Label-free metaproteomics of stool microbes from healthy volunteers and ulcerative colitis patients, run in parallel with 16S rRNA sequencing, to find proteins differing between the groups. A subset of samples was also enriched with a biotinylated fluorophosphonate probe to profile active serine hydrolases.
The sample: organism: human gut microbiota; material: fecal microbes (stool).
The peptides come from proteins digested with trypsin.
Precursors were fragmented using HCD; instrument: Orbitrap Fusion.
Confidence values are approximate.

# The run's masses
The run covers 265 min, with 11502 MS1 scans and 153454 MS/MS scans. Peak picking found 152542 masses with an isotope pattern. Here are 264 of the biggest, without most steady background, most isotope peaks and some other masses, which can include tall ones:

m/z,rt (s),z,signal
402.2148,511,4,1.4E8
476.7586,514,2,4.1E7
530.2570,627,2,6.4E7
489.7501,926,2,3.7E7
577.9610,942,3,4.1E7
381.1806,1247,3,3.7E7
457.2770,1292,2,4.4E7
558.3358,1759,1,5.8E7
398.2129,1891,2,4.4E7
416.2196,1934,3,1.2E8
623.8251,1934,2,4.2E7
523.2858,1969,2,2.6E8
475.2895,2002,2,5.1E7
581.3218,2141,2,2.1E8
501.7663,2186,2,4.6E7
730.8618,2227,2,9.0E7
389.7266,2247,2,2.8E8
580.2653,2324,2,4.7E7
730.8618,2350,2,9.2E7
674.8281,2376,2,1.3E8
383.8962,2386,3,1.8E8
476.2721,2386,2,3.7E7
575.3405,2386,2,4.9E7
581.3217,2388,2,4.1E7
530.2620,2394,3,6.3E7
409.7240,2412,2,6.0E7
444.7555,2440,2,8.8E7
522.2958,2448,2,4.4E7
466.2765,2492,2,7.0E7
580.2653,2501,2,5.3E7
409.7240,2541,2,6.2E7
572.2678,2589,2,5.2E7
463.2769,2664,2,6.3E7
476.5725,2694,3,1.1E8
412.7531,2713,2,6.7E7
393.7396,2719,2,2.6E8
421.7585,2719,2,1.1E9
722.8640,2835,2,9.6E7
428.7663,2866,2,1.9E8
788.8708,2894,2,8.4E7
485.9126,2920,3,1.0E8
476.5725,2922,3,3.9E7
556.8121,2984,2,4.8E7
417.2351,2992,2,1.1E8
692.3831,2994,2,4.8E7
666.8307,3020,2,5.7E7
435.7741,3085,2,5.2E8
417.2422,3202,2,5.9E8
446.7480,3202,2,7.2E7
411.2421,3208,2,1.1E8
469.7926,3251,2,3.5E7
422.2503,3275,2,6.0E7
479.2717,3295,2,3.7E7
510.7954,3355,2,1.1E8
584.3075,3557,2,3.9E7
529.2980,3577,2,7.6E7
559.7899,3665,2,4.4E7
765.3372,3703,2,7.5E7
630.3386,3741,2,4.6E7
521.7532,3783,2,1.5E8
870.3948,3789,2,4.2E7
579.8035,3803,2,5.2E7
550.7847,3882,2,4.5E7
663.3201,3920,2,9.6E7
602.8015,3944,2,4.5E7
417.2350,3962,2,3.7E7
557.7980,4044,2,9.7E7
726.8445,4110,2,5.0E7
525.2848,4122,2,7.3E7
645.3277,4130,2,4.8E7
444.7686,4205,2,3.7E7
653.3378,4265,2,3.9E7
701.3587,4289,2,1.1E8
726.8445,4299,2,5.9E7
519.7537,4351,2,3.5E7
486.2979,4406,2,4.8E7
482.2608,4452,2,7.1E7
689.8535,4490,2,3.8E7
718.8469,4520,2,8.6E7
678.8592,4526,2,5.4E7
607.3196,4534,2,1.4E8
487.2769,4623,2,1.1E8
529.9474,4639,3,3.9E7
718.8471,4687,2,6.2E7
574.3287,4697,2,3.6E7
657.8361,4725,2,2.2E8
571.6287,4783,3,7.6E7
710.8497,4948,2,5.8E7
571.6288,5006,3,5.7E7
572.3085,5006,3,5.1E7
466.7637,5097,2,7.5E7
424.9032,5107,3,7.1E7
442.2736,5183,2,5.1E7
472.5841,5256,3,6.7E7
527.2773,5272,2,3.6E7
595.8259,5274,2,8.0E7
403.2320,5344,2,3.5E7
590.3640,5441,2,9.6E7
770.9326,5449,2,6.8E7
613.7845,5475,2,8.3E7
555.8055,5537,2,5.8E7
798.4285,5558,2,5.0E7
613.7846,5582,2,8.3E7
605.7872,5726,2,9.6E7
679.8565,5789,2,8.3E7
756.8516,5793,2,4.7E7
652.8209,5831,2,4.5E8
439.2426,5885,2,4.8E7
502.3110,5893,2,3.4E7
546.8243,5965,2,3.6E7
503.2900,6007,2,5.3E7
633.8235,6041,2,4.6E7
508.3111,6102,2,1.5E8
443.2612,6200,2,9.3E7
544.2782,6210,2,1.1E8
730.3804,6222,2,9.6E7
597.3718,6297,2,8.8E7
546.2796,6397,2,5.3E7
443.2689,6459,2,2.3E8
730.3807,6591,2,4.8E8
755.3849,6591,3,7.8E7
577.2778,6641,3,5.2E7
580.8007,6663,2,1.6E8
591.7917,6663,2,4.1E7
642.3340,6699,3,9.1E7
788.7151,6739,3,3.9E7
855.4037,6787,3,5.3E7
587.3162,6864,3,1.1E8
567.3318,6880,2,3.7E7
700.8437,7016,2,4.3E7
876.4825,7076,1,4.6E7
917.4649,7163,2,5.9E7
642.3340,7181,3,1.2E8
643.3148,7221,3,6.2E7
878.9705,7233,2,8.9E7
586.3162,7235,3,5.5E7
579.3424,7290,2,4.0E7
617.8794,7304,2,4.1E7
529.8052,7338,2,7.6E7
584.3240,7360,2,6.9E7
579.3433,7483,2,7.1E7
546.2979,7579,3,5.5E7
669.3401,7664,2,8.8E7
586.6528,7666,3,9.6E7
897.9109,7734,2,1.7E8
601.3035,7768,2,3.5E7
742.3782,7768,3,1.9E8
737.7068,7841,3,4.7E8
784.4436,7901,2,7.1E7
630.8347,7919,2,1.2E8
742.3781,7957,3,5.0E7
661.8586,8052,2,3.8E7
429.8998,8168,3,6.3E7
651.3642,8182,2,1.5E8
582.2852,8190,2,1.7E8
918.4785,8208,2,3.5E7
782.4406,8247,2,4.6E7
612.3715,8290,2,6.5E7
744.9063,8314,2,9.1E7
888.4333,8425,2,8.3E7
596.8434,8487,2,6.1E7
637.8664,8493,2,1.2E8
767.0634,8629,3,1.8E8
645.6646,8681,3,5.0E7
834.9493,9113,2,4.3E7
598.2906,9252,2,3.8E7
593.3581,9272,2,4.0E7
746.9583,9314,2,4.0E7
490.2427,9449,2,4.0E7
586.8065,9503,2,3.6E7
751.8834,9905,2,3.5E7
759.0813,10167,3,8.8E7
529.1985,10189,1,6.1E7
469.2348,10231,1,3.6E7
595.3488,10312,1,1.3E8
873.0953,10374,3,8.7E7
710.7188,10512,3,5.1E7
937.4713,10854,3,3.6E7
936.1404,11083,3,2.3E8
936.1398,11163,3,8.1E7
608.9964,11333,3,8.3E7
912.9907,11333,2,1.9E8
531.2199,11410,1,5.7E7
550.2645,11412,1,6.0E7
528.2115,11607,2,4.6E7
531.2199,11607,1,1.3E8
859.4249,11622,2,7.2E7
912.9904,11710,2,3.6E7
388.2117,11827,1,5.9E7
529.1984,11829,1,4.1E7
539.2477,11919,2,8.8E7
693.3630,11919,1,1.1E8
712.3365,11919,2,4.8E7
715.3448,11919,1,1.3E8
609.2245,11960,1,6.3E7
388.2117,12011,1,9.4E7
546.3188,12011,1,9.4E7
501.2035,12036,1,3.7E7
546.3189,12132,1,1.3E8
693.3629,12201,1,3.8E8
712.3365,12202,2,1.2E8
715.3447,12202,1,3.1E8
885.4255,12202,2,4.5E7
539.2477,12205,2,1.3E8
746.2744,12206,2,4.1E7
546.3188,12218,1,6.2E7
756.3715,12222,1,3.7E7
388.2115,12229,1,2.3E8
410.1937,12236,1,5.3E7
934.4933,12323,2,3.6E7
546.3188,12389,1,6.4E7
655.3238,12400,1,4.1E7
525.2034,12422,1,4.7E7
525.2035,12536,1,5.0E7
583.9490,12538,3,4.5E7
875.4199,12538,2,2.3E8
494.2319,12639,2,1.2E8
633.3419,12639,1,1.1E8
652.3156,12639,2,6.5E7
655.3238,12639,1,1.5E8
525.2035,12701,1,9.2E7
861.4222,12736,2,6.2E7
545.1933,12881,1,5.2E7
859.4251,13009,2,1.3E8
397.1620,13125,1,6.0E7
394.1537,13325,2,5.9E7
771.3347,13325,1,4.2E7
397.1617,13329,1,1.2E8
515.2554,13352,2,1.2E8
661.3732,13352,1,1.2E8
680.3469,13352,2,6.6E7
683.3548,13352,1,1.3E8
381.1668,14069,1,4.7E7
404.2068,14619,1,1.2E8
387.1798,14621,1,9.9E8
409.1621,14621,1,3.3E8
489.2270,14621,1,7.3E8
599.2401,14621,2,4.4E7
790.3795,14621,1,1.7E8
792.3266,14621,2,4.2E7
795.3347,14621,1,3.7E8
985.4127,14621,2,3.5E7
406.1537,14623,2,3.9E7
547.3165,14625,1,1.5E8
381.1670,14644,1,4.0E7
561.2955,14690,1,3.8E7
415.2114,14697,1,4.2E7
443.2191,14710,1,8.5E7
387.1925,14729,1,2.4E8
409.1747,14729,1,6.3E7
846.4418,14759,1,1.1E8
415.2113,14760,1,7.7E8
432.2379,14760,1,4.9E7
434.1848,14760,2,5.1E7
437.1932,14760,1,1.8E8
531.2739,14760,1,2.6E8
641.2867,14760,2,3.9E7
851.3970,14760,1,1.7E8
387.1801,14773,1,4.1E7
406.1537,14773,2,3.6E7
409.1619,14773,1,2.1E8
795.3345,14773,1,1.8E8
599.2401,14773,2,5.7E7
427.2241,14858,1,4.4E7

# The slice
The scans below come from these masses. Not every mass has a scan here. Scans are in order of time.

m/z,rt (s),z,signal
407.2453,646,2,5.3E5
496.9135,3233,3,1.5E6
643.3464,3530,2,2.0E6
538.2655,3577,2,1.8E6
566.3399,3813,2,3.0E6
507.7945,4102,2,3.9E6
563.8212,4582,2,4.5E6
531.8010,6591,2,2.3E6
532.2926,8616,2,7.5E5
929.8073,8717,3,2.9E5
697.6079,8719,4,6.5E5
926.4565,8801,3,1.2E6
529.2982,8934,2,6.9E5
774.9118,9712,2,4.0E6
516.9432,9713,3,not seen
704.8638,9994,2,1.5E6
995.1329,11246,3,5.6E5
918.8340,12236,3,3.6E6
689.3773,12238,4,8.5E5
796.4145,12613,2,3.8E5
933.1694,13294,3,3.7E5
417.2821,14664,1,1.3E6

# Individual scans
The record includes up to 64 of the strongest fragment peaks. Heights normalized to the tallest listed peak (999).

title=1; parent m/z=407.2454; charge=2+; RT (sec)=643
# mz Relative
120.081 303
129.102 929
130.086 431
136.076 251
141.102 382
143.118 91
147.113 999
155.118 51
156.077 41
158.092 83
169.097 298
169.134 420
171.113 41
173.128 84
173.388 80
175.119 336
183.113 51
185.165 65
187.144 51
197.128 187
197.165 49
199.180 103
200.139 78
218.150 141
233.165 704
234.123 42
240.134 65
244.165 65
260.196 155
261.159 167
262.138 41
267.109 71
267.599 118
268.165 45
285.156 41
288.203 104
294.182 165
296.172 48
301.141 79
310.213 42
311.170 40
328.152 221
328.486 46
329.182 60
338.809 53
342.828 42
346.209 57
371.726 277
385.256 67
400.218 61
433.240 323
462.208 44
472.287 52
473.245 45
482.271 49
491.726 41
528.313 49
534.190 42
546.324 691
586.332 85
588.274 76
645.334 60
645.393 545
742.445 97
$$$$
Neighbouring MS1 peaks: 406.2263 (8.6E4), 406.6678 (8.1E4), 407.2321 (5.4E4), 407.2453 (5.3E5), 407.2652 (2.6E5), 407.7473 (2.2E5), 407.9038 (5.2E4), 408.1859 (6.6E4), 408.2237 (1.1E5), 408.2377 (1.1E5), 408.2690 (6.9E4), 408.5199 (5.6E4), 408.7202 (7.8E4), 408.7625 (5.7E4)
Proposed sequence: APVLSQAK
Confidence: 99%
Interpreted peaks: y1+ +K at 147.11; y2+ +A at 218.15; y3+ +Q at 346.21; y4+ +S at 433.24; y5+ +L at 546.32; y6+ +V at 645.39; y7+ +P at 742.45; y7++ at 371.73; b2+ +AP at 169.10; b3+ +V at 268.17; y1-H2O+ at 129.10; y1-NH3+ at 130.09; y2-H2O+ at 200.14; y3-NH3+ at 329.18; y5-H2O+ at 528.31; a2+ at 141.10; internal PV-CO at 169.13; internal PV at 197.13; internal PVL at 310.21; internal LSQA at 400.22

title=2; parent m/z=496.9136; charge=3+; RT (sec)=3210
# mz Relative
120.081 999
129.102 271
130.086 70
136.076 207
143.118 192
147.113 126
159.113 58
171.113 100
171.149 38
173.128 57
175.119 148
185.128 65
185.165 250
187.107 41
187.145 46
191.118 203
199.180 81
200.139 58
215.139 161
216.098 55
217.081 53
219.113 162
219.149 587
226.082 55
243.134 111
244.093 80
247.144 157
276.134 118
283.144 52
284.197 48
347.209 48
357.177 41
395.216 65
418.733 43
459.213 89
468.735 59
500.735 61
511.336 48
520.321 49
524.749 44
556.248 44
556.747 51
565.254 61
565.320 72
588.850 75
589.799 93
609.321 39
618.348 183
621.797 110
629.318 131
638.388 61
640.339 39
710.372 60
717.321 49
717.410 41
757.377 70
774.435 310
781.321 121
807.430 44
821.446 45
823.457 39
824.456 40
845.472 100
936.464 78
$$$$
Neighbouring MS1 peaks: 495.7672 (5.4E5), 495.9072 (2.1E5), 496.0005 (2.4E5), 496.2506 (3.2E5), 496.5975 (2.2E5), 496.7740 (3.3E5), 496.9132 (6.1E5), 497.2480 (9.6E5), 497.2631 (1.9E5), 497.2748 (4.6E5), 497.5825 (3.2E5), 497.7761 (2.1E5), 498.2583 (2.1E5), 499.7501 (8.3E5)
Proposed sequence: FVIENEQGLHM[Oxidation]R
Confidence: 95%
Interpreted peaks: y1+ +R at 175.12; y3+ +HM[Oxidation] at 459.21; y5+ +GL at 629.32; y6+ +Q at 757.38; y8++ +NE at 500.74; y9++ +E at 565.25; y10++ +I at 621.80; b2+ +FV at 247.14; y3-CH4SO+ at 395.22; y5-CH4SO+ at 565.32; y8-CH4SO+ at 936.46; y8-CH4SO++ at 468.74; y9-H2O++ at 556.25; y9-NH3++ at 556.75; y10-CH4SO++ at 589.80; a2+ at 219.15; internal IEN at 357.18; F immonium at 120.08

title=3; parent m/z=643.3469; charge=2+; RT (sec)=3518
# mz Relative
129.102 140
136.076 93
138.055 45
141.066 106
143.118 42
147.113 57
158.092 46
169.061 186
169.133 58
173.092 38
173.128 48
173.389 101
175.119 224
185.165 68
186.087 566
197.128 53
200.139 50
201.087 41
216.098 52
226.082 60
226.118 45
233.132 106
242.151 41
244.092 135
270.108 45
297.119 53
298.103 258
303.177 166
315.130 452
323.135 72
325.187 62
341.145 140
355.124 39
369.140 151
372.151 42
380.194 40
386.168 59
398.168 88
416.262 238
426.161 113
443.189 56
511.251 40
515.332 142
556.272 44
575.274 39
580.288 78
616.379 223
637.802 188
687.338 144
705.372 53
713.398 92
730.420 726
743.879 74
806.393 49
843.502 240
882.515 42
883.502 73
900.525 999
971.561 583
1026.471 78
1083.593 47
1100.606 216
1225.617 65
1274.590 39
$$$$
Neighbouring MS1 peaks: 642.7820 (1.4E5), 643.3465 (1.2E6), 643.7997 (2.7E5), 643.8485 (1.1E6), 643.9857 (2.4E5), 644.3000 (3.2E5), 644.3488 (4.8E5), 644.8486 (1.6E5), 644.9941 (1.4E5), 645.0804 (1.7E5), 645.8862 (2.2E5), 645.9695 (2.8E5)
Proposed sequence: ANEAGINTVIQR
Confidence: 70%
Other candidates: ANEAGINTVLQR (25%)
The I/L forms fit the peaks equally well.
Interpreted peaks under the best match: y1+ +R at 175.12; y2+ +Q at 303.18; y3+ +I at 416.26; y4+ +V at 515.33; y5+ +T at 616.38; y6+ +N at 730.42; y7+ +I at 843.50; y8+ +G at 900.53; y9+ +A at 971.56; y10+ +E at 1100.61; b2+ +AN at 186.09; b3+ +E at 315.13; b4+ +A at 386.17; b5+ +G at 443.19; b6+ +I at 556.27; y6-NH3+ at 713.40; y8-H2O+ at 882.52; y8-NH3+ at 883.50; b2-NH3+ at 169.06; b3-H2O+ at 297.12; b3-NH3+ at 298.10; b4-NH3+ at 369.14; b5-NH3+ at 426.16; a2+ at 158.09; internal EA-CO at 173.09; internal EA at 201.09; internal NT at 216.10; internal NE-H2O at 226.08; internal IQ at 242.15; internal NE at 244.09; internal NEAG at 372.15

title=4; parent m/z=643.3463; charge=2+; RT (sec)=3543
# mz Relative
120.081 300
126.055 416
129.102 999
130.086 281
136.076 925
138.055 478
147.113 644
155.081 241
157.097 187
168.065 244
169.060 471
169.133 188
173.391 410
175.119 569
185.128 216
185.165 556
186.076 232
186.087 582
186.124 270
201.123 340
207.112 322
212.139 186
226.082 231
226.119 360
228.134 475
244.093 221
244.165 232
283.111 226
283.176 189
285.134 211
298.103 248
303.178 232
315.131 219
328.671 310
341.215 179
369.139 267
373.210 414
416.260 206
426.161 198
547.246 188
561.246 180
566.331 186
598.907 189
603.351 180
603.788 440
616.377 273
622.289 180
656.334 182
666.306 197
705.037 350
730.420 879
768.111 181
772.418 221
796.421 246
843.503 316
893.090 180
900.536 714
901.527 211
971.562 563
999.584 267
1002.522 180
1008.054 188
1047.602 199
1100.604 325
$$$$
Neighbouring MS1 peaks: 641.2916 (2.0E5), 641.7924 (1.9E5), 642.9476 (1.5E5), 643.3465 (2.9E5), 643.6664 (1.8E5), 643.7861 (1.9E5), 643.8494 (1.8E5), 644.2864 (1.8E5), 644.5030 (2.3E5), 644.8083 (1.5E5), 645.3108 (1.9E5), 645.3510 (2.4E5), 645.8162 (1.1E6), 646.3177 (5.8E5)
Proposed sequence: ANEAGINTVIQR
Confidence: 70%
Other candidates: ANEAGINTVLQR (25%)
The I/L forms fit the peaks equally well.
Interpreted peaks under the best match: y1+ +R at 175.12; y2+ +Q at 303.18; y3+ +I at 416.26; y5+ +TV at 616.38; y6+ +N at 730.42; y7+ +I at 843.50; y9+ +AG at 971.56; y10+ +E at 1100.60; b2+ +AN at 186.09; b3+ +E at 315.13; b2-NH3+ at 169.06; b3-NH3+ at 298.10; b4-NH3+ at 369.14; b5-NH3+ at 426.16

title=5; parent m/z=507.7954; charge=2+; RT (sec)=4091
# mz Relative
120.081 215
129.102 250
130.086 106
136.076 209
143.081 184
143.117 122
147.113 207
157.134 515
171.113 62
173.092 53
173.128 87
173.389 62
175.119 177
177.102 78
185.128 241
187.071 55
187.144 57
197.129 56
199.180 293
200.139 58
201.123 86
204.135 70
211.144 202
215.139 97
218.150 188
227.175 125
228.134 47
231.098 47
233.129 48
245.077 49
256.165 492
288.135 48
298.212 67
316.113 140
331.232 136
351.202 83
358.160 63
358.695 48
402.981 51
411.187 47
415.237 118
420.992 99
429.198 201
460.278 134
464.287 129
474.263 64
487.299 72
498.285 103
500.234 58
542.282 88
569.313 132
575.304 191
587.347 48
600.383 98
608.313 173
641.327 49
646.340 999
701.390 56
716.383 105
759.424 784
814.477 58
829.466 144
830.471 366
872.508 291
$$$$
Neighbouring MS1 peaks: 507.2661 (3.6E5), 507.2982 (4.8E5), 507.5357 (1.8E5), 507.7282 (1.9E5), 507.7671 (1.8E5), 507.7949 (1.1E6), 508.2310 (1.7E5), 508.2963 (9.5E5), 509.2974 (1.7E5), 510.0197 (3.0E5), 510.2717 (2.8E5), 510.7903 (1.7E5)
Proposed sequence: AALIADEIAK
Confidence: 99%
Interpreted peaks: y1+ +K at 147.11; y2+ +A at 218.15; y3+ +I at 331.23; y4+ +E at 460.28; y5+ +D at 575.30; y6+ +A at 646.34; y7+ +I at 759.42; y8+ +L at 872.51; b2+ +AA at 143.08; b3+ +L at 256.17; y1-H2O+ at 129.10; y1-NH3+ at 130.09; y2-H2O+ at 200.14; y2-NH3+ at 201.12; internal ALI at 298.21; internal ADE at 316.11; internal DEI at 358.16; internal IADE at 429.20

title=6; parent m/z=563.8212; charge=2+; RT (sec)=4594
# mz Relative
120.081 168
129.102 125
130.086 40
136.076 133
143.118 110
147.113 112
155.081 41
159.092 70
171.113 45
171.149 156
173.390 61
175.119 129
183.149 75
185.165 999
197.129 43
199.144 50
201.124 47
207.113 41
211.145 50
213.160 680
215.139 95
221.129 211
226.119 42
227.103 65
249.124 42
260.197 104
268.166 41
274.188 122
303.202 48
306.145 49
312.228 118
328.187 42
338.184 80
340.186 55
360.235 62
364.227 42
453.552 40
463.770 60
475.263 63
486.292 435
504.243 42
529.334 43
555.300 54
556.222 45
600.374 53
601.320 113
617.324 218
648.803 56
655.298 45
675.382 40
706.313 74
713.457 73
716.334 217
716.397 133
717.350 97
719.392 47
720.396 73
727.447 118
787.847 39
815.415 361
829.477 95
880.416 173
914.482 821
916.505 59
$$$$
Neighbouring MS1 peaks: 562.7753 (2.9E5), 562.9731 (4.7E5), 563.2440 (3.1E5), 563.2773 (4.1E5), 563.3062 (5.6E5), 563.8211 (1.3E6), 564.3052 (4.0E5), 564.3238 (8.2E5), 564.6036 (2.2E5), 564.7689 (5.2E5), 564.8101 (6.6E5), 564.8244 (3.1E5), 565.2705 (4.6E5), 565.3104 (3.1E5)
Proposed sequence: VIVVDDPELK
Confidence: 99%
Interpreted peaks: y1+ +K at 147.11; y2+ +L at 260.20; y4+ +PE at 486.29; y5+ +D at 601.32; y7+ +VD at 815.42; y8+ +V at 914.48; b2+ +VI at 213.16; b3+ +V at 312.23; y1-H2O+ at 129.10; y1-NH3+ at 130.09; b7-H2O+ at 720.40; a2+ at 185.17; internal VV-CO at 171.15; internal VV at 199.14; internal PE at 227.10; internal PEL at 340.19

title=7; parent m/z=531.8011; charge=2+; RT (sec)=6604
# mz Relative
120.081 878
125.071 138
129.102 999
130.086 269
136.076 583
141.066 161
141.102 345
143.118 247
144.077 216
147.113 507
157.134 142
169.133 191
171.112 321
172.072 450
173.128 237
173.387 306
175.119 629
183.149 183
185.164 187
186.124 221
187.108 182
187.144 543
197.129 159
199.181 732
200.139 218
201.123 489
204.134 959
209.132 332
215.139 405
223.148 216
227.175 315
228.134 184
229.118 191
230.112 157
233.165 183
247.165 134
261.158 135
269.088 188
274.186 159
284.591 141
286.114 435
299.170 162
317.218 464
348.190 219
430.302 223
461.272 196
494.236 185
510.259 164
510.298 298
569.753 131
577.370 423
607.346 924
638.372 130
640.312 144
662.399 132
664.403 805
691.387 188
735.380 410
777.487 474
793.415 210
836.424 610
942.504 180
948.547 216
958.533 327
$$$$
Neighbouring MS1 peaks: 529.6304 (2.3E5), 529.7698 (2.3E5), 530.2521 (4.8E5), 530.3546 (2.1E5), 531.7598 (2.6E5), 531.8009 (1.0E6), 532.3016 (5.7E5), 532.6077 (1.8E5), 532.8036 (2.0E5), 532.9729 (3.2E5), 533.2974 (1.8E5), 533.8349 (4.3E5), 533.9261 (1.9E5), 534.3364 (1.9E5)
Proposed sequence: NGNLSFLIGK
Confidence: 99%
Interpreted peaks: y1+ +K at 147.11; y2+ +G at 204.13; y3+ +I at 317.22; y4+ +L at 430.30; y5+ +F at 577.37; y6+ +S at 664.40; y7+ +L at 777.49; y9+ +GN at 948.55; b2+ +NG at 172.07; b3+ +N at 286.11; y1-H2O+ at 129.10; y1-NH3+ at 130.09; y2-H2O+ at 186.12; y2-NH3+ at 187.11; b3-NH3+ at 269.09; a2+ at 144.08; internal LSF at 348.19; internal LSFL at 461.27; F immonium at 120.08

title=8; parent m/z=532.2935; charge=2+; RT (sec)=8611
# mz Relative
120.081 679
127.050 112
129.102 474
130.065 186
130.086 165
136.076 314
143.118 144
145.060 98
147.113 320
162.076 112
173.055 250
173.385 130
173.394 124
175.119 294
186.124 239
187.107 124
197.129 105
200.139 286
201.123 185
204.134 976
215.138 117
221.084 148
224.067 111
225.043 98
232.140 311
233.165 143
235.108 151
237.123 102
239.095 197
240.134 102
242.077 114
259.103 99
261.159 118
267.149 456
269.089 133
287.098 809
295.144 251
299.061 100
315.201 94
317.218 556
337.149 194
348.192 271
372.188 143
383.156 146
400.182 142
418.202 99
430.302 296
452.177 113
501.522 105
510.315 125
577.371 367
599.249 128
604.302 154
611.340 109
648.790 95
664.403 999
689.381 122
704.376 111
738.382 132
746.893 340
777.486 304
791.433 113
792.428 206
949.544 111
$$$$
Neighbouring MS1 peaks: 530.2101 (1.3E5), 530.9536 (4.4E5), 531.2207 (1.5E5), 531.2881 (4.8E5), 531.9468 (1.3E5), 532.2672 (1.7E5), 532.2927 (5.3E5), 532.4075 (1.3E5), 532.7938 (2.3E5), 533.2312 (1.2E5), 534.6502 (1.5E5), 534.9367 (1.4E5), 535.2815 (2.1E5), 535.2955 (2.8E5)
Relative to scan 7, this peptide measures about 0.98 Da heavier. The peaks in common include that scan's y1+, y2+, y3+, y4+, y5+, y6+ and y7+. Moved by the same mass: that scan's b2+ to 173.06, b3+ to 287.10.
Proposed sequence: N[Deamidated]GNLSFLIGK
Confidence: 98%
Interpreted peaks: y1+ +K at 147.11; y2+ +G at 204.13; y3+ +I at 317.22; y4+ +L at 430.30; y5+ +F at 577.37; y6+ +S at 664.40; y7+ +L at 777.49; b2+ +N[Deamidated]G at 173.06; b3+ +N at 287.10; b4+ +L at 400.18; y1-H2O+ at 129.10; y1-NH3+ at 130.09; y2-H2O+ at 186.12; y2-NH3+ at 187.11; b3-H2O+ at 269.09; b4-NH3+ at 383.16; a2+ at 145.06; a3+ at 259.10; a4+ at 372.19; internal LS at 201.12; internal FL-CO at 233.17; internal SF at 235.11; internal FL at 261.16; internal LSF at 348.19; F immonium at 120.08

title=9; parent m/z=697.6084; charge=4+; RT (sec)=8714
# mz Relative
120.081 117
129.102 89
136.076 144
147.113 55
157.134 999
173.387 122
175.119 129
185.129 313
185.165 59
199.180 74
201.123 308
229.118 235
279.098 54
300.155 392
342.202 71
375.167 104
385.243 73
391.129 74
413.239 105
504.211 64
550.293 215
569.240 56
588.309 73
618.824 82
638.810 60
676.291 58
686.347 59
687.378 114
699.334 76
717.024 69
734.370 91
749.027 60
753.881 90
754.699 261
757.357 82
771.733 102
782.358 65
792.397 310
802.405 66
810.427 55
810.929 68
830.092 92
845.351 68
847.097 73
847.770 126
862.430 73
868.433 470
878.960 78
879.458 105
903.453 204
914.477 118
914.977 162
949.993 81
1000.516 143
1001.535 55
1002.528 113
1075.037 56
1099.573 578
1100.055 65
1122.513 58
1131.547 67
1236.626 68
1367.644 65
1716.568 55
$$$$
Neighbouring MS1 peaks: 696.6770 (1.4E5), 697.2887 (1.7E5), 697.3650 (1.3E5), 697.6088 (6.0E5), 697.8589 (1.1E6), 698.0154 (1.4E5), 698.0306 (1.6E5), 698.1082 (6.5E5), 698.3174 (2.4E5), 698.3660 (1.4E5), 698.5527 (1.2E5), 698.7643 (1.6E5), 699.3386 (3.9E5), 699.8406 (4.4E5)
Proposed sequence: AIDLLDM[Oxidation]TAAHLAAQHPVTDVNAVER
Confidence: 99%
Interpreted peaks: y1+ +R at 175.12; y5+ at 588.31; y6+ +V at 687.38; y7+ +D at 802.41; y8+ +T at 903.45; y9+ +V at 1002.53; y10+ +P at 1099.57; y10++ at 550.29; y11+ +H at 1236.63; y11++ at 618.82; y14++ +AAQ at 753.88; y15++ +L at 810.43; y16++ +H at 878.96; y17++ +A at 914.48; y18++ +A at 949.99; y19++ +T at 1000.52; y21++ +DM[Oxidation] at 1131.55; y21+++ at 754.70; y22+++ +L at 792.40; y23+++ +L at 830.09; y24+++ +D at 868.43; b2+ +AI at 185.13; b3+ +D at 300.16; b4+ +L at 413.24; a2+ at 157.13; a4+ at 385.24; internal VT at 201.12; internal ID at 229.12; internal IDL at 342.20; y15++ isotope at 810.93; y16++ isotope at 879.46; y17++ isotope at 914.98

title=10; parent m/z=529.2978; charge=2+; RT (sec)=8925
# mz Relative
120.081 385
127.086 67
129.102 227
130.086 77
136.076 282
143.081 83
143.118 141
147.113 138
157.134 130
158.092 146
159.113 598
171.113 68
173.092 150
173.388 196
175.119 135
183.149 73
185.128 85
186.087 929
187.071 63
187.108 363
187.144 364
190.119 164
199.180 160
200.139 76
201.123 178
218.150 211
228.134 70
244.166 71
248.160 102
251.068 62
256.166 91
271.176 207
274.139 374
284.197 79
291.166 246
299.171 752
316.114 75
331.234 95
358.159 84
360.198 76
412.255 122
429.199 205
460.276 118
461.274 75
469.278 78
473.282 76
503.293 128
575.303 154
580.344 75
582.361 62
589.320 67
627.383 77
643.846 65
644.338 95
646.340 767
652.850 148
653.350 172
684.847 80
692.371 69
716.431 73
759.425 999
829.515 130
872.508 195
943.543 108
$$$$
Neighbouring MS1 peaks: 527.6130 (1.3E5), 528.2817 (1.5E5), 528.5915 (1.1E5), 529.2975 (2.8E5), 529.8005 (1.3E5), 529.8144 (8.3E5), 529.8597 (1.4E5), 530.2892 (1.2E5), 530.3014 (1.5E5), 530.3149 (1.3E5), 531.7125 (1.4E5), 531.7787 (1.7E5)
Relative to scan 5, the neutral mass is about 43.00 Da heavier. Shared peaks include scan 5's y1+, y2+, y3+, y4+, y5+, y6+, y7+ and y8+. Shifted by that mass: that scan's b2+ to 186.09, b3+ to 299.17.
Proposed sequence: [Carbamyl]-AALIADEIAK
Confidence: 90%
Interpreted peaks: y1+ +K at 147.11; y2+ +A at 218.15; y3+ +I at 331.23; y4+ +E at 460.28; y5+ +D at 575.30; y6+ +A at 646.34; y7+ +I at 759.43; y8+ +L at 872.51; y9+ +A at 943.54; b2+ +[Carbamyl]-AA at 186.09; b3+ +L at 299.17; b4+ +I at 412.26; y1-H2O+ at 129.10; y1-NH3+ at 130.09; y2-H2O+ at 200.14; y2-NH3+ at 201.12; a2+ at 158.09; a3+ at 271.18; internal AL-CO at 157.13; internal AL at 185.13; internal AD at 187.07; internal ADE at 316.11; internal DEI at 358.16; internal IADE at 429.20

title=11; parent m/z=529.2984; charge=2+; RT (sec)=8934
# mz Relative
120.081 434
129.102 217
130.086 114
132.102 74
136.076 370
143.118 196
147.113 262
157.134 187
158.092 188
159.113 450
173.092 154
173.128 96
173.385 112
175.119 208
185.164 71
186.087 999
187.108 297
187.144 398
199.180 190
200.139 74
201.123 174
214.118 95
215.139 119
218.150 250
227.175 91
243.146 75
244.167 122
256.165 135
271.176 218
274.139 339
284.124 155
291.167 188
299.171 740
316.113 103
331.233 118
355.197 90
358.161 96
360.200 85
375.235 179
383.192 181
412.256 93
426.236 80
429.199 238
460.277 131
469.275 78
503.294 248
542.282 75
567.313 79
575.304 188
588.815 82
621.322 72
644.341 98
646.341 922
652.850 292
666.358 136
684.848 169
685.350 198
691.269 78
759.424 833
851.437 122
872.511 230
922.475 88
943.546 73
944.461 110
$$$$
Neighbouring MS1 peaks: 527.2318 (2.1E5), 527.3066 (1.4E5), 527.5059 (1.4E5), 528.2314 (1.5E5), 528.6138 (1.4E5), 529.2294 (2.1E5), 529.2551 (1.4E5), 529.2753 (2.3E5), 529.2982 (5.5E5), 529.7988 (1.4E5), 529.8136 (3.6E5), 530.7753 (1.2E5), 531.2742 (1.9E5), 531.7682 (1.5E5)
Same precursor as scan 10 and at about the same time. The peaks in common include that scan's y2+, y3+, y4+, y5+, y6+, y7+, y8+ and y9+.
Proposed sequence: [Carbamyl]-AALIADEIAK
Confidence: 90%
Interpreted peaks: y1+ +K at 147.11; y2+ +A at 218.15; y3+ +I at 331.23; y4+ +E at 460.28; y5+ +D at 575.30; y6+ +A at 646.34; y7+ +I at 759.42; y8+ +L at 872.51; y9+ +A at 943.55; b2+ +[Carbamyl]-AA at 186.09; b3+ +L at 299.17; b4+ +I at 412.26; y1-H2O+ at 129.10; y1-NH3+ at 130.09; y2-H2O+ at 200.14; y2-NH3+ at 201.12; a2+ at 158.09; a3+ at 271.18; internal LI-CO at 199.18; internal LI at 227.18; internal ADE at 316.11; internal DEI at 358.16; internal IADE at 429.20

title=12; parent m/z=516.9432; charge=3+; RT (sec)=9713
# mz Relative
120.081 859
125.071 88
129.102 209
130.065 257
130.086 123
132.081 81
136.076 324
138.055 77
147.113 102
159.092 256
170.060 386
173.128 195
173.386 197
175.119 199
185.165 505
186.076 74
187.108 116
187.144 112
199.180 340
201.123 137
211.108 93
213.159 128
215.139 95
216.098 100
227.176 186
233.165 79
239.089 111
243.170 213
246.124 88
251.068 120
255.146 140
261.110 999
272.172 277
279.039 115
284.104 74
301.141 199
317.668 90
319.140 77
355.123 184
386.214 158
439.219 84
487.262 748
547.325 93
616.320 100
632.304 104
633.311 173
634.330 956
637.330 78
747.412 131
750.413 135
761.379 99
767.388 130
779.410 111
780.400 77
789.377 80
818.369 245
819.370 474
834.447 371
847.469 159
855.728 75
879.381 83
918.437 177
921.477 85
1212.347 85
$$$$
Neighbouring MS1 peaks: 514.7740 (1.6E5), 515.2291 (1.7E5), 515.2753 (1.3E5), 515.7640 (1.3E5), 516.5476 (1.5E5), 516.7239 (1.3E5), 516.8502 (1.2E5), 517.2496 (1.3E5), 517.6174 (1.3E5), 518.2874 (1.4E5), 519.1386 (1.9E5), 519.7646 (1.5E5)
Proposed sequence: LLWNTSSLFTNPR
Confidence: 99%
Interpreted peaks: y1+ +R at 175.12; y2+ +P at 272.17; y3+ +N at 386.21; y4+ +T at 487.26; y5+ +F at 634.33; y5++ at 317.67; y6+ +L at 747.41; y7+ +S at 834.45; y8+ +S at 921.48; b2+ +LL at 227.18; y2-NH3+ at 255.15; y5-H2O+ at 616.32; a2+ at 199.18; F immonium at 120.08; W immonium at 159.09

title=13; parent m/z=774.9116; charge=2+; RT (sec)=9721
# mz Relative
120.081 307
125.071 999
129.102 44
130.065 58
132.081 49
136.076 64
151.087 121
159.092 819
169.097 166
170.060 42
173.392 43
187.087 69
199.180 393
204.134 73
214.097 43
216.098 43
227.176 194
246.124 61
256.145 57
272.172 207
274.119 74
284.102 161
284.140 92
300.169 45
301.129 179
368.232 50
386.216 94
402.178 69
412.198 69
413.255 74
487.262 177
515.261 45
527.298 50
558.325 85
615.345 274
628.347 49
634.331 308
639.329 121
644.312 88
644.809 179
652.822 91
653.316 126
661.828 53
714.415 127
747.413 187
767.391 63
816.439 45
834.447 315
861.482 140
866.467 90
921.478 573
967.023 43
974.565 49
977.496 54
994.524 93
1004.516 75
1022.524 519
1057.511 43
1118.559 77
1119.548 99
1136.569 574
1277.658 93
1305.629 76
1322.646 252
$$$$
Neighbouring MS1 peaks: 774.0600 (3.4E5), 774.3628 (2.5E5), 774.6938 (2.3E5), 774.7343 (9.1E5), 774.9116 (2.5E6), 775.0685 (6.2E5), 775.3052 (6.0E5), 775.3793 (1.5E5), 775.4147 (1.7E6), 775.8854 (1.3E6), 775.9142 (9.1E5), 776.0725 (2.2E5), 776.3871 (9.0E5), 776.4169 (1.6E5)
The same neutral mass as scan 12, in a different charge state and at about the same time. Shared peaks include scan 12's b2+, y2+, y3+, y4+, y5+, y6+, y7+ and y8+.
Proposed sequence: LLWNTSSLFTNPR
Confidence: 99%
Interpreted peaks: y2+ +PR at 272.17; y3+ +N at 386.22; y4+ +T at 487.26; y5+ +F at 634.33; y6+ +L at 747.41; y7+ +S at 834.45; y8+ +S at 921.48; y9+ +T at 1022.52; y10+ +N at 1136.57; y11+ +W at 1322.65; y11++ at 661.83; b2+ +LL at 227.18; b3+ +W at 413.26; b4+ +N at 527.30; b5+ +T at 628.35; b11+ at 1277.66; y7-H2O+ at 816.44; y9-H2O+ at 1004.52; y10-H2O+ at 1118.56; y10-NH3+ at 1119.55; y11-NH3+ at 1305.63; y11-H2O++ at 652.82; y11-NH3++ at 653.32; a2+ at 199.18; internal NT at 216.10; internal LW at 300.17; internal WN at 301.13; internal WNT at 402.18; internal LWNT at 515.26; F immonium at 120.08; W immonium at 159.09

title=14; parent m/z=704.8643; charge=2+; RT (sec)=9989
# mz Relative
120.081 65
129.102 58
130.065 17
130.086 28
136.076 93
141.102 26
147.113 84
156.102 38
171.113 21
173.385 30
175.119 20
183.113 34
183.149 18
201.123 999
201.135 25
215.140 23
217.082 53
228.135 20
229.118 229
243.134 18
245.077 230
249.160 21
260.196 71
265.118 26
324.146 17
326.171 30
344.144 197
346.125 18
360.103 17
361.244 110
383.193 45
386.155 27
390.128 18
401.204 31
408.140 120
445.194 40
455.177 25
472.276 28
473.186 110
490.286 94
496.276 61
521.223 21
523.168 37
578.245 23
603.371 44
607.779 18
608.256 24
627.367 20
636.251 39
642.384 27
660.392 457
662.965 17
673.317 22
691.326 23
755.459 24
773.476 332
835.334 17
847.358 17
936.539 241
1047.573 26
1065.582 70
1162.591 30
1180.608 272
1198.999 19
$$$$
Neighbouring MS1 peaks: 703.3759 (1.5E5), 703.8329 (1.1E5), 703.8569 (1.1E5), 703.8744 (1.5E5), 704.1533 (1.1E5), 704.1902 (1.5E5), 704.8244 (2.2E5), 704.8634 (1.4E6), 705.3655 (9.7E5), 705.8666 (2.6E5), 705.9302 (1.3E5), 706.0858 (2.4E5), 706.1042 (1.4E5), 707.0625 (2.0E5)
Proposed sequence: DIDEYLGLETLK
Confidence: 99%
Interpreted peaks: y1+ +K at 147.11; y2+ +L at 260.20; y3+ +T at 361.24; y4+ +E at 490.29; y5+ +L at 603.37; y6+ +G at 660.39; y7+ +L at 773.48; y8+ +Y at 936.54; y9+ +E at 1065.58; y10+ +D at 1180.61; b2+ +DI at 229.12; b3+ +D at 344.14; b4+ +E at 473.19; b5+ +Y at 636.25; y1-H2O+ at 129.10; y1-NH3+ at 130.09; y4-H2O+ at 472.28; y6-H2O+ at 642.38; y7-H2O+ at 755.46; y9-H2O+ at 1047.57; y10-H2O+ at 1162.59; b4-H2O+ at 455.18; a2+ at 201.12; a4+ at 445.19; a5+ at 608.26; internal LG at 171.11; internal TL at 215.14; internal DE-CO at 217.08; internal LE at 243.13; internal DE at 245.08; internal DEY-H2O at 390.13; internal GLET at 401.20; internal DEY at 408.14; internal IDEY at 521.22; Y immonium at 136.08

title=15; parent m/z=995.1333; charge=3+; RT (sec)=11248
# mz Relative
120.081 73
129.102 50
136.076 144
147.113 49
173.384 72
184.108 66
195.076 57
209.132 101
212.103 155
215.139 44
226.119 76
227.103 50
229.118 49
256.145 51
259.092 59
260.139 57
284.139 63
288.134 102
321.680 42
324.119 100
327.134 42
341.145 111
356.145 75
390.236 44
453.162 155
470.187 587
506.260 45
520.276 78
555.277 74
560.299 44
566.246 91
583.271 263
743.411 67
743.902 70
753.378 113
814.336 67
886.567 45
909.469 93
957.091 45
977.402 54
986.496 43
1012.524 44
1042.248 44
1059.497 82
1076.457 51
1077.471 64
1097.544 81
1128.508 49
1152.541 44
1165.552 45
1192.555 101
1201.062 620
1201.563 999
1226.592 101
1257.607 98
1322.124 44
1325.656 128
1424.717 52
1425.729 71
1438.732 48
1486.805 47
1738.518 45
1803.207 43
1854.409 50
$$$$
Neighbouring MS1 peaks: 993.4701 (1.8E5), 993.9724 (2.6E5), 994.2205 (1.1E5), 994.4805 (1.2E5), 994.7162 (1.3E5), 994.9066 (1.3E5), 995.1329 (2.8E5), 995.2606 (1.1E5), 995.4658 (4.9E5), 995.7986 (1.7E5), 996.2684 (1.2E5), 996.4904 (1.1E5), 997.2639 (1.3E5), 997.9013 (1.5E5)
Proposed sequence: NPEEIPW[Oxidation]GEAGAEYVVESTGVFTDKDK
Confidence: 25%
Interpreted peaks: y1+ +K at 147.11; y3+ +KD at 390.24; y6+ +FTD at 753.38; y8+ +GV at 909.47; y10+ +ST at 1097.54; y11+ +E at 1226.59; y12+ +V at 1325.66; y13+ +V at 1424.72; y21++ at 1152.54; y22++ +P at 1201.06; y23++ +I at 1257.61; y24++ +E at 1322.12; b2+ +NP at 212.10; b3+ +E at 341.15; b4+ +E at 470.19; b5+ +I at 583.27; y1-H2O+ at 129.10; y22-NH3++ at 1192.56; b2-NH3+ at 195.08; b3-NH3+ at 324.12; b4-NH3+ at 453.16; b5-NH3+ at 566.25; a2+ at 184.11; a5+ at 555.28; internal PE at 227.10; internal VE at 229.12; internal EE at 259.09; internal PEE at 356.15; F immonium at 120.08; Y immonium at 136.08; y22++ isotope at 1201.56; y13+ isotope at 1425.73

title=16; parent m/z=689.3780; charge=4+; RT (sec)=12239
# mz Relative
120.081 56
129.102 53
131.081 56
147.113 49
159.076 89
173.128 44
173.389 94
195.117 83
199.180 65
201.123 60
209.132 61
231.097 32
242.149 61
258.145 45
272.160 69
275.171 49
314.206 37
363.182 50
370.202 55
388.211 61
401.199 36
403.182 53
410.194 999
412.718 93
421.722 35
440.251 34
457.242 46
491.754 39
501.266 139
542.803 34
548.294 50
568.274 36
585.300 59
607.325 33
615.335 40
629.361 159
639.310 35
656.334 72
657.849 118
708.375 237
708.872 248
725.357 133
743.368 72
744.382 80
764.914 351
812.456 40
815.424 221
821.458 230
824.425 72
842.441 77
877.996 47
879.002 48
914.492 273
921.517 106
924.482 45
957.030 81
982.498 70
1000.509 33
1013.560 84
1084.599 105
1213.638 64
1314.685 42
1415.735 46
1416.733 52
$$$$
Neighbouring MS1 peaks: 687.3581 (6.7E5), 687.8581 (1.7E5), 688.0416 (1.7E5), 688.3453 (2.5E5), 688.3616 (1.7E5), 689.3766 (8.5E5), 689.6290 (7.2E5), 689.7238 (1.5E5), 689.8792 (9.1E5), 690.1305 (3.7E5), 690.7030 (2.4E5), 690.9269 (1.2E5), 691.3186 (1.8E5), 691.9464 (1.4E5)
Proposed sequence: SALQNAASVASLILTTEAVVADKPEQK
Confidence: 99%
Interpreted peaks: y1+ +K at 147.11; y2+ +Q at 275.17; y4+ +PE at 501.27; y5+ +K at 629.36; y6+ +D at 744.38; y7+ +A at 815.42; y8+ +V at 914.49; y9+ +V at 1013.56; y10+ +A at 1084.60; y10++ at 542.80; y11+ +E at 1213.64; y11++ at 607.33; y12+ +T at 1314.69; y12++ at 657.85; y13+ +T at 1415.74; y13++ at 708.38; y14++ +L at 764.91; y15++ +I at 821.46; y16++ +L at 878.00; y17++ +S at 921.52; y18++ +A at 957.03; b2+ +SA at 159.08; b3+ +L at 272.16; b6+ +QNA at 585.30; b7+ +A at 656.33; b8+ +S at 743.37; b9+ +V at 842.44; b11+ +AS at 1000.51; y1-H2O+ at 129.10; y2-NH3+ at 258.15; y15-H2O++ at 812.46; b6-NH3+ at 568.27; b7-NH3+ at 639.31; b8-H2O+ at 725.36; b9-H2O+ at 824.43; b11-H2O+ at 982.50; a2+ at 131.08; internal SL-CO at 173.13; internal SL at 201.12; internal TE at 231.10; internal LQ at 242.15; internal SLI at 314.21; internal TTEA at 403.18; y13++ isotope at 708.87; y13+ isotope at 1416.73

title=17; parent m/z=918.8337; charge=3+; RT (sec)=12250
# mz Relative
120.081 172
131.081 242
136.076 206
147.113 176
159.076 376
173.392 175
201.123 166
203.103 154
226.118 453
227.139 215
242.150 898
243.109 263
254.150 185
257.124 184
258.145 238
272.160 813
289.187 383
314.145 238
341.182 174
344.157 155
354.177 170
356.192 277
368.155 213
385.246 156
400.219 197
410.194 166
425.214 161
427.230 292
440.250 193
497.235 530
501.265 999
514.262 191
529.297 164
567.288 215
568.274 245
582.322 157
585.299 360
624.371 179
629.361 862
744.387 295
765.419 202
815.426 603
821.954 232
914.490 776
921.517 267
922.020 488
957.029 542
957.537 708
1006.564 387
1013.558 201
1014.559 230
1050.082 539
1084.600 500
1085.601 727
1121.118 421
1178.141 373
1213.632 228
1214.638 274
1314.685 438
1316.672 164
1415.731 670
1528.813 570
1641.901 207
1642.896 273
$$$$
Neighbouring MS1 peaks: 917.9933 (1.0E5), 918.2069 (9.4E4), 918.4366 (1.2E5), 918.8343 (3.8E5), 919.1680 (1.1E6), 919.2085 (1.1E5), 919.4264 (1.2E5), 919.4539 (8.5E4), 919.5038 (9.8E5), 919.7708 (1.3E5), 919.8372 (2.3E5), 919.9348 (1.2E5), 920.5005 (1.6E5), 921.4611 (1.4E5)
The same neutral mass as scan 16, at another charge and at about the same time. Recurring here: scan 16's y8+, y9+, y10+, y11+, y12+, y13+, y17++ and y18++.
Proposed sequence: SALQNAASVASLILTTEAVVADKPEQK
Confidence: 99%
Interpreted peaks: y1+ +K at 147.11; y4+ +PEQ at 501.27; y5+ +K at 629.36; y6+ +D at 744.39; y7+ +A at 815.43; y8+ +V at 914.49; y9+ +V at 1013.56; y10+ +A at 1084.60; y11+ +E at 1213.63; y12+ +T at 1314.69; y13+ +T at 1415.73; y14+ +L at 1528.81; y15+ +I at 1641.90; y17++ +SL at 921.52; y18++ +A at 957.03; y19++ +V at 1006.56; y20++ +S at 1050.08; y21++ +A at 1085.60; y22++ +A at 1121.12; y23++ +N at 1178.14; b2+ +SA at 159.08; b3+ +L at 272.16; b4+ +Q at 400.22; b5+ +N at 514.26; b6+ +A at 585.30; y2-NH3+ at 258.15; b3-H2O+ at 254.15; b5-NH3+ at 497.24; b6-H2O+ at 567.29; b6-NH3+ at 568.27; a2+ at 131.08; internal SL at 201.12; internal TT at 203.10; internal LQ at 242.15; internal QN at 243.11; internal NAA at 257.12; internal QNA at 314.15; internal DKP at 341.18; internal NAAS at 344.16; internal LQN at 356.19; internal ASLI at 385.25; internal ALQN at 427.23; y17++ isotope at 922.02; y18++ isotope at 957.54; y9+ isotope at 1014.56; y11+ isotope at 1214.64; y15+ isotope at 1642.90

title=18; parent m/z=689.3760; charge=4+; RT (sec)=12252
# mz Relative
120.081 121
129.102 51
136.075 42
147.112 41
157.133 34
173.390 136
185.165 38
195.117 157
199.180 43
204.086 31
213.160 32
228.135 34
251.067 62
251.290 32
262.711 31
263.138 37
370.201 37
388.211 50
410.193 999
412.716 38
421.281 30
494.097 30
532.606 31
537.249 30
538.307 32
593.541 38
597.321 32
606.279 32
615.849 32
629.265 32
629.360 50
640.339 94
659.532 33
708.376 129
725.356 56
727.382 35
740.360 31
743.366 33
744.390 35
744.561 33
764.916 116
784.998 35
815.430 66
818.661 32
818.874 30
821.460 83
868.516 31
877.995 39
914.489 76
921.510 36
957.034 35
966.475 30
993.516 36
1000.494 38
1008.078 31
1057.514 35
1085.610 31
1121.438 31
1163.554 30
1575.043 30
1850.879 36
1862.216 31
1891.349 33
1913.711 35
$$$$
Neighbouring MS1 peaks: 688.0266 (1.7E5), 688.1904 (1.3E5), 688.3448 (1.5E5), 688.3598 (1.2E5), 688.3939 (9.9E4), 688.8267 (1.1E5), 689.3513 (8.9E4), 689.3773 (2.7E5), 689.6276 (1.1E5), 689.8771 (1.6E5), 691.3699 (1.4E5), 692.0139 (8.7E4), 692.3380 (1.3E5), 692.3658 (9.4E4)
Same neutral mass as scan 17, in a different charge state and at about the same time. Recurring here: that scan's y1+, y5+, y6+, y7+, y8+, y17++, y18++ and y21++.
Proposed sequence: SALQNAASVASLILTTEAVVADKPEQK
Confidence: 99%
Interpreted peaks: y1+ +K at 147.11; y5+ at 629.36; y6+ +D at 744.39; y7+ +A at 815.43; y8+ +V at 914.49; y13++ at 708.38; y14++ +L at 764.92; y15++ +I at 821.46; y16++ +L at 878.00; y17++ +S at 921.51; y18++ +A at 957.03; y21++ +ASV at 1085.61; b8+ at 743.37; b11+ +VAS at 1000.49; y1-H2O+ at 129.10; b8-H2O+ at 725.36

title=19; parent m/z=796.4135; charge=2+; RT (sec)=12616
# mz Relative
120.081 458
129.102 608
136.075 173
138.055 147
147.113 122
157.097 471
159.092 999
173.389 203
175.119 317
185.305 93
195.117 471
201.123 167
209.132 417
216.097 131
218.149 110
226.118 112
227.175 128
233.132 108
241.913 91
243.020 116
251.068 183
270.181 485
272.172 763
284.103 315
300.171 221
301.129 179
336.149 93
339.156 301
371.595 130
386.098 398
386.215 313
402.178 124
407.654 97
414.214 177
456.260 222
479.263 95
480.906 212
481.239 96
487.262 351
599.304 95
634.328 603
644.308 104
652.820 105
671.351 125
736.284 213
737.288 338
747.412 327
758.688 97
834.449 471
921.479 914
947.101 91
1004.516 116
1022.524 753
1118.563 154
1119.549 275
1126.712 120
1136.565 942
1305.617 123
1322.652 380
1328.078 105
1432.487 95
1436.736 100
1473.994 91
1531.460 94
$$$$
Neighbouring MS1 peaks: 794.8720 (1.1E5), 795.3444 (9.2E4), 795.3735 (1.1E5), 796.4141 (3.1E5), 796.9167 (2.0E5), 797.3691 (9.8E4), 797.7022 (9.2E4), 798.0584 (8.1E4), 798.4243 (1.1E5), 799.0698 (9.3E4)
Against scan 13, this peptide measures about 43.00 Da heavier. Recurring here: that scan's y4+, y5+, y6+, y7+, y8+, y9+, y10+ and y11+. Moved by the same mass: that scan's b2+ to 270.18, b3+ to 456.26, b5+ to 671.35.
Proposed sequence: [Carbamyl]-LLWNTSSLFTNPR
Confidence: 90%
Interpreted peaks: y1+ +R at 175.12; y2+ +P at 272.17; y3+ +N at 386.22; y4+ +T at 487.26; y5+ +F at 634.33; y6+ +L at 747.41; y7+ +S at 834.45; y8+ +S at 921.48; y9+ +T at 1022.52; y10+ +N at 1136.57; y11+ +W at 1322.65; b1+ +[Carbamyl]-L at 157.10; b2+ +L at 270.18; b3+ +W at 456.26; b5+ +NT at 671.35; y9-H2O+ at 1004.52; y10-H2O+ at 1118.56; y10-NH3+ at 1119.55; y11-NH3+ at 1305.62; y11-H2O++ at 652.82; a1+ at 129.10; internal SL at 201.12; internal NT at 216.10; internal LW at 300.17; internal WN at 301.13; internal WNT at 402.18; internal LWN at 414.21; F immonium at 120.08; W immonium at 159.09

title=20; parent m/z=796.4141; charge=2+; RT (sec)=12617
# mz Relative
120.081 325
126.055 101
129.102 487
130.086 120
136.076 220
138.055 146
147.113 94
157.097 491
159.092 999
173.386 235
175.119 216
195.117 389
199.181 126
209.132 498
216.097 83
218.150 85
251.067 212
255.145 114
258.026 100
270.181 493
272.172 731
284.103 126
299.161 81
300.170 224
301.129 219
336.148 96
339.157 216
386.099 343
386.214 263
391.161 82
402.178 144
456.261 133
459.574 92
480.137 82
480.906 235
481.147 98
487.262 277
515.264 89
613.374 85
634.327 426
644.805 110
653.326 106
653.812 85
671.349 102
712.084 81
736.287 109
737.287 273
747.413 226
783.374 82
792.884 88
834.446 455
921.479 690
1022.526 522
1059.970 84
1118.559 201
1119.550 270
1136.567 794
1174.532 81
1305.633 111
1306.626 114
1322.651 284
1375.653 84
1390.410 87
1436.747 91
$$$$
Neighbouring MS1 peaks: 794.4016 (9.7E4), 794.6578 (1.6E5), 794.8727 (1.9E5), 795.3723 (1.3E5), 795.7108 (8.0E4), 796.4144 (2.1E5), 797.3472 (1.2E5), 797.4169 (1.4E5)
Same precursor as scan 19 and at about the same time. The peaks in common include that scan's y4+, y5+, y6+, y7+, y8+, y9+, y10+ and y11+.
Proposed sequence: [Carbamyl]-LLWNTSSLFTNPR
Confidence: 90%
Interpreted peaks: y1+ +R at 175.12; y2+ +P at 272.17; y3+ +N at 386.21; y4+ +T at 487.26; y5+ +F at 634.33; y6+ +L at 747.41; y7+ +S at 834.45; y8+ +S at 921.48; y9+ +T at 1022.53; y10+ +N at 1136.57; y11+ +W at 1322.65; b1+ +[Carbamyl]-L at 157.10; b2+ +L at 270.18; b3+ +W at 456.26; b5+ +NT at 671.35; y2-NH3+ at 255.15; y10-H2O+ at 1118.56; y10-NH3+ at 1119.55; y11-NH3+ at 1305.63; a1+ at 129.10; internal NT at 216.10; internal LW at 300.17; internal WN at 301.13; internal WNT at 402.18; internal LWNT at 515.26; F immonium at 120.08; W immonium at 159.09; y11-NH3+ isotope at 1306.63

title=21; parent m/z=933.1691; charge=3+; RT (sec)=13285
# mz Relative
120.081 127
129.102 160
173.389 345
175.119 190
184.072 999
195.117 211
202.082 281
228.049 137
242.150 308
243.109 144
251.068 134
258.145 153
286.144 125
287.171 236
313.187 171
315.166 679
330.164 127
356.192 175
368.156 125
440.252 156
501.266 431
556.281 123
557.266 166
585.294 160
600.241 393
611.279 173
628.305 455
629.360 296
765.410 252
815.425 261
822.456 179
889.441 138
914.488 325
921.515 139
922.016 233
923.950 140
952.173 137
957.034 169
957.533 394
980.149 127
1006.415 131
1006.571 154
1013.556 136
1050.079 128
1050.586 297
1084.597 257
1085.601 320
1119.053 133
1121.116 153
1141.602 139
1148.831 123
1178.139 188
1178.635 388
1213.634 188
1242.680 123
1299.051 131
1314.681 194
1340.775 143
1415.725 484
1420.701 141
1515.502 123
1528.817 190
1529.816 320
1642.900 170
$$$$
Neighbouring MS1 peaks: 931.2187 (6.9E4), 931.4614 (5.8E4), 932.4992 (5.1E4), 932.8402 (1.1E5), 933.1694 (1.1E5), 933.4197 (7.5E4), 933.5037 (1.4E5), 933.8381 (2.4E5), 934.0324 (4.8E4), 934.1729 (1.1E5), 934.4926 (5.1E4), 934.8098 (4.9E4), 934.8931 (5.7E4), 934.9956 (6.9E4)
Against scan 16, this peptide measures about 43.00 Da heavier. Shared peaks include scan 16's y8+, y9+, y10+, y11+, y12+, y13+, y17++ and y18++. Shifted by that mass: scan 16's b2+ to 202.08, b3+ to 315.17, b6+ to 628.31.
Proposed sequence: [Carbamyl]-SALQNAASVASLILTTEAVVADKPEQK
Confidence: 90%
Interpreted peaks: y4+ at 501.27; y5+ +K at 629.36; y7+ +AD at 815.43; y8+ +V at 914.49; y9+ +V at 1013.56; y10+ +A at 1084.60; y11+ +E at 1213.63; y12+ +T at 1314.68; y13+ +T at 1415.73; y14+ +L at 1528.82; y17++ +SLI at 921.52; y18++ +A at 957.03; y19++ +V at 1006.57; y20++ +S at 1050.08; y21++ +A at 1085.60; y22++ +A at 1121.12; y23++ +N at 1178.14; b2+ +[Carbamyl]-SA at 202.08; b3+ +L at 315.17; b5+ +QN at 557.27; b6+ +A at 628.31; y1-H2O+ at 129.10; y2-NH3+ at 258.15; b2-H2O+ at 184.07; b6-NH3+ at 611.28; a3+ at 287.17; internal LQ at 242.15; internal QN at 243.11; internal ALQ at 313.19; internal LQN at 356.19; y17++ isotope at 922.02; y20++ isotope at 1050.59; y23++ isotope at 1178.64; y14+ isotope at 1529.82

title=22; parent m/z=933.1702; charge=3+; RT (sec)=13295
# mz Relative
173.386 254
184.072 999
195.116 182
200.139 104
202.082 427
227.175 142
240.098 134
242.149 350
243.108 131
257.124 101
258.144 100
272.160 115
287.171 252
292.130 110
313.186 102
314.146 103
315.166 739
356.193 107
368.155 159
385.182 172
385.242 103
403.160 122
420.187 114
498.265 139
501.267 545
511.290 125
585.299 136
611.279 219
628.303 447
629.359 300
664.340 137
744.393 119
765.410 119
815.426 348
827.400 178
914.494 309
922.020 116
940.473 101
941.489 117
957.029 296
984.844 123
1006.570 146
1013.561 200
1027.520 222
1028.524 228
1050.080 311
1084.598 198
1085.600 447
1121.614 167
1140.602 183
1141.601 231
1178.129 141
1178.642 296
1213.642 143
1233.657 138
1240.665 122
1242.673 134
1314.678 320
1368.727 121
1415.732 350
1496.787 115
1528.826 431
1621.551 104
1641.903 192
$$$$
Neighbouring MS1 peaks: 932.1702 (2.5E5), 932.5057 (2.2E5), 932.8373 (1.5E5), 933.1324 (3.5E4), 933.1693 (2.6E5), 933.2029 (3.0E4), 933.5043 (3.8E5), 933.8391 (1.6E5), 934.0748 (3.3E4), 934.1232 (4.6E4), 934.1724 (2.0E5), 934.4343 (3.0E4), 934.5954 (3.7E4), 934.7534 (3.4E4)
The same precursor as scan 21 and at about the same time. The peaks in common include that scan's y12+, y13+, y14+, y18++, y19++, y20++, y21++ and y23++.
Proposed sequence: [Carbamyl]-SALQNAASVASLILTTEAVVADKPEQK
Confidence: 90%
Interpreted peaks: y4+ at 501.27; y5+ +K at 629.36; y6+ +D at 744.39; y7+ +A at 815.43; y8+ +V at 914.49; y9+ +V at 1013.56; y10+ +A at 1084.60; y11+ +E at 1213.64; y12+ +T at 1314.68; y13+ +T at 1415.73; y14+ +L at 1528.83; y15+ +I at 1641.90; y18++ +ASL at 957.03; y19++ +V at 1006.57; y20++ +S at 1050.08; y21++ +A at 1085.60; y23++ +NA at 1178.13; b2+ +[Carbamyl]-SA at 202.08; b3+ +L at 315.17; b6+ +QNA at 628.30; y2-NH3+ at 258.14; y24-NH3++ at 1233.66; b2-H2O+ at 184.07; b6-NH3+ at 611.28; b23-NH3++ at 1140.60; a3+ at 287.17; internal LI at 227.18; internal LQ at 242.15; internal QN at 243.11; internal NAA at 257.12; internal ASL at 272.16; internal ALQ at 313.19; internal QNA at 314.15; internal LQN at 356.19; internal QNAA at 385.18; internal ASLI at 385.24

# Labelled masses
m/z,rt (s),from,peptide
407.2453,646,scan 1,APVLSQAK
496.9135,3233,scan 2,FVIENEQGLHM[Oxidation]R
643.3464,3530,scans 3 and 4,ANEAGINTVIQR (I or L uncertain)
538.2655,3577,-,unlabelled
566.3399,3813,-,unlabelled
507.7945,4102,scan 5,AALIADEIAK
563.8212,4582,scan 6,VIVVDDPELK
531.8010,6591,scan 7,NGNLSFLIGK
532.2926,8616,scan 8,N[Deamidated]GNLSFLIGK
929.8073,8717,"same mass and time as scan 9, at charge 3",AIDLLDM[Oxidation]TAAHLAAQHPVTDVNAVER
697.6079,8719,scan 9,AIDLLDM[Oxidation]TAAHLAAQHPVTDVNAVER
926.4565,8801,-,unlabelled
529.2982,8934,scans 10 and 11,[Carbamyl]-AALIADEIAK
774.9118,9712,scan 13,LLWNTSSLFTNPR
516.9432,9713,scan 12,LLWNTSSLFTNPR
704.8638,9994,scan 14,DIDEYLGLETLK
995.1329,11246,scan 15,NPEEIPW[Oxidation]GEAGAEYVVESTGVFTDKDK (only a guess)
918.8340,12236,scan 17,SALQNAASVASLILTTEAVVADKPEQK
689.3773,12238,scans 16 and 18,SALQNAASVASLILTTEAVVADKPEQK
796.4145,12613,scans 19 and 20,[Carbamyl]-LLWNTSSLFTNPR
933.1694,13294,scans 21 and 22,[Carbamyl]-SALQNAASVASLILTTEAVVADKPEQK
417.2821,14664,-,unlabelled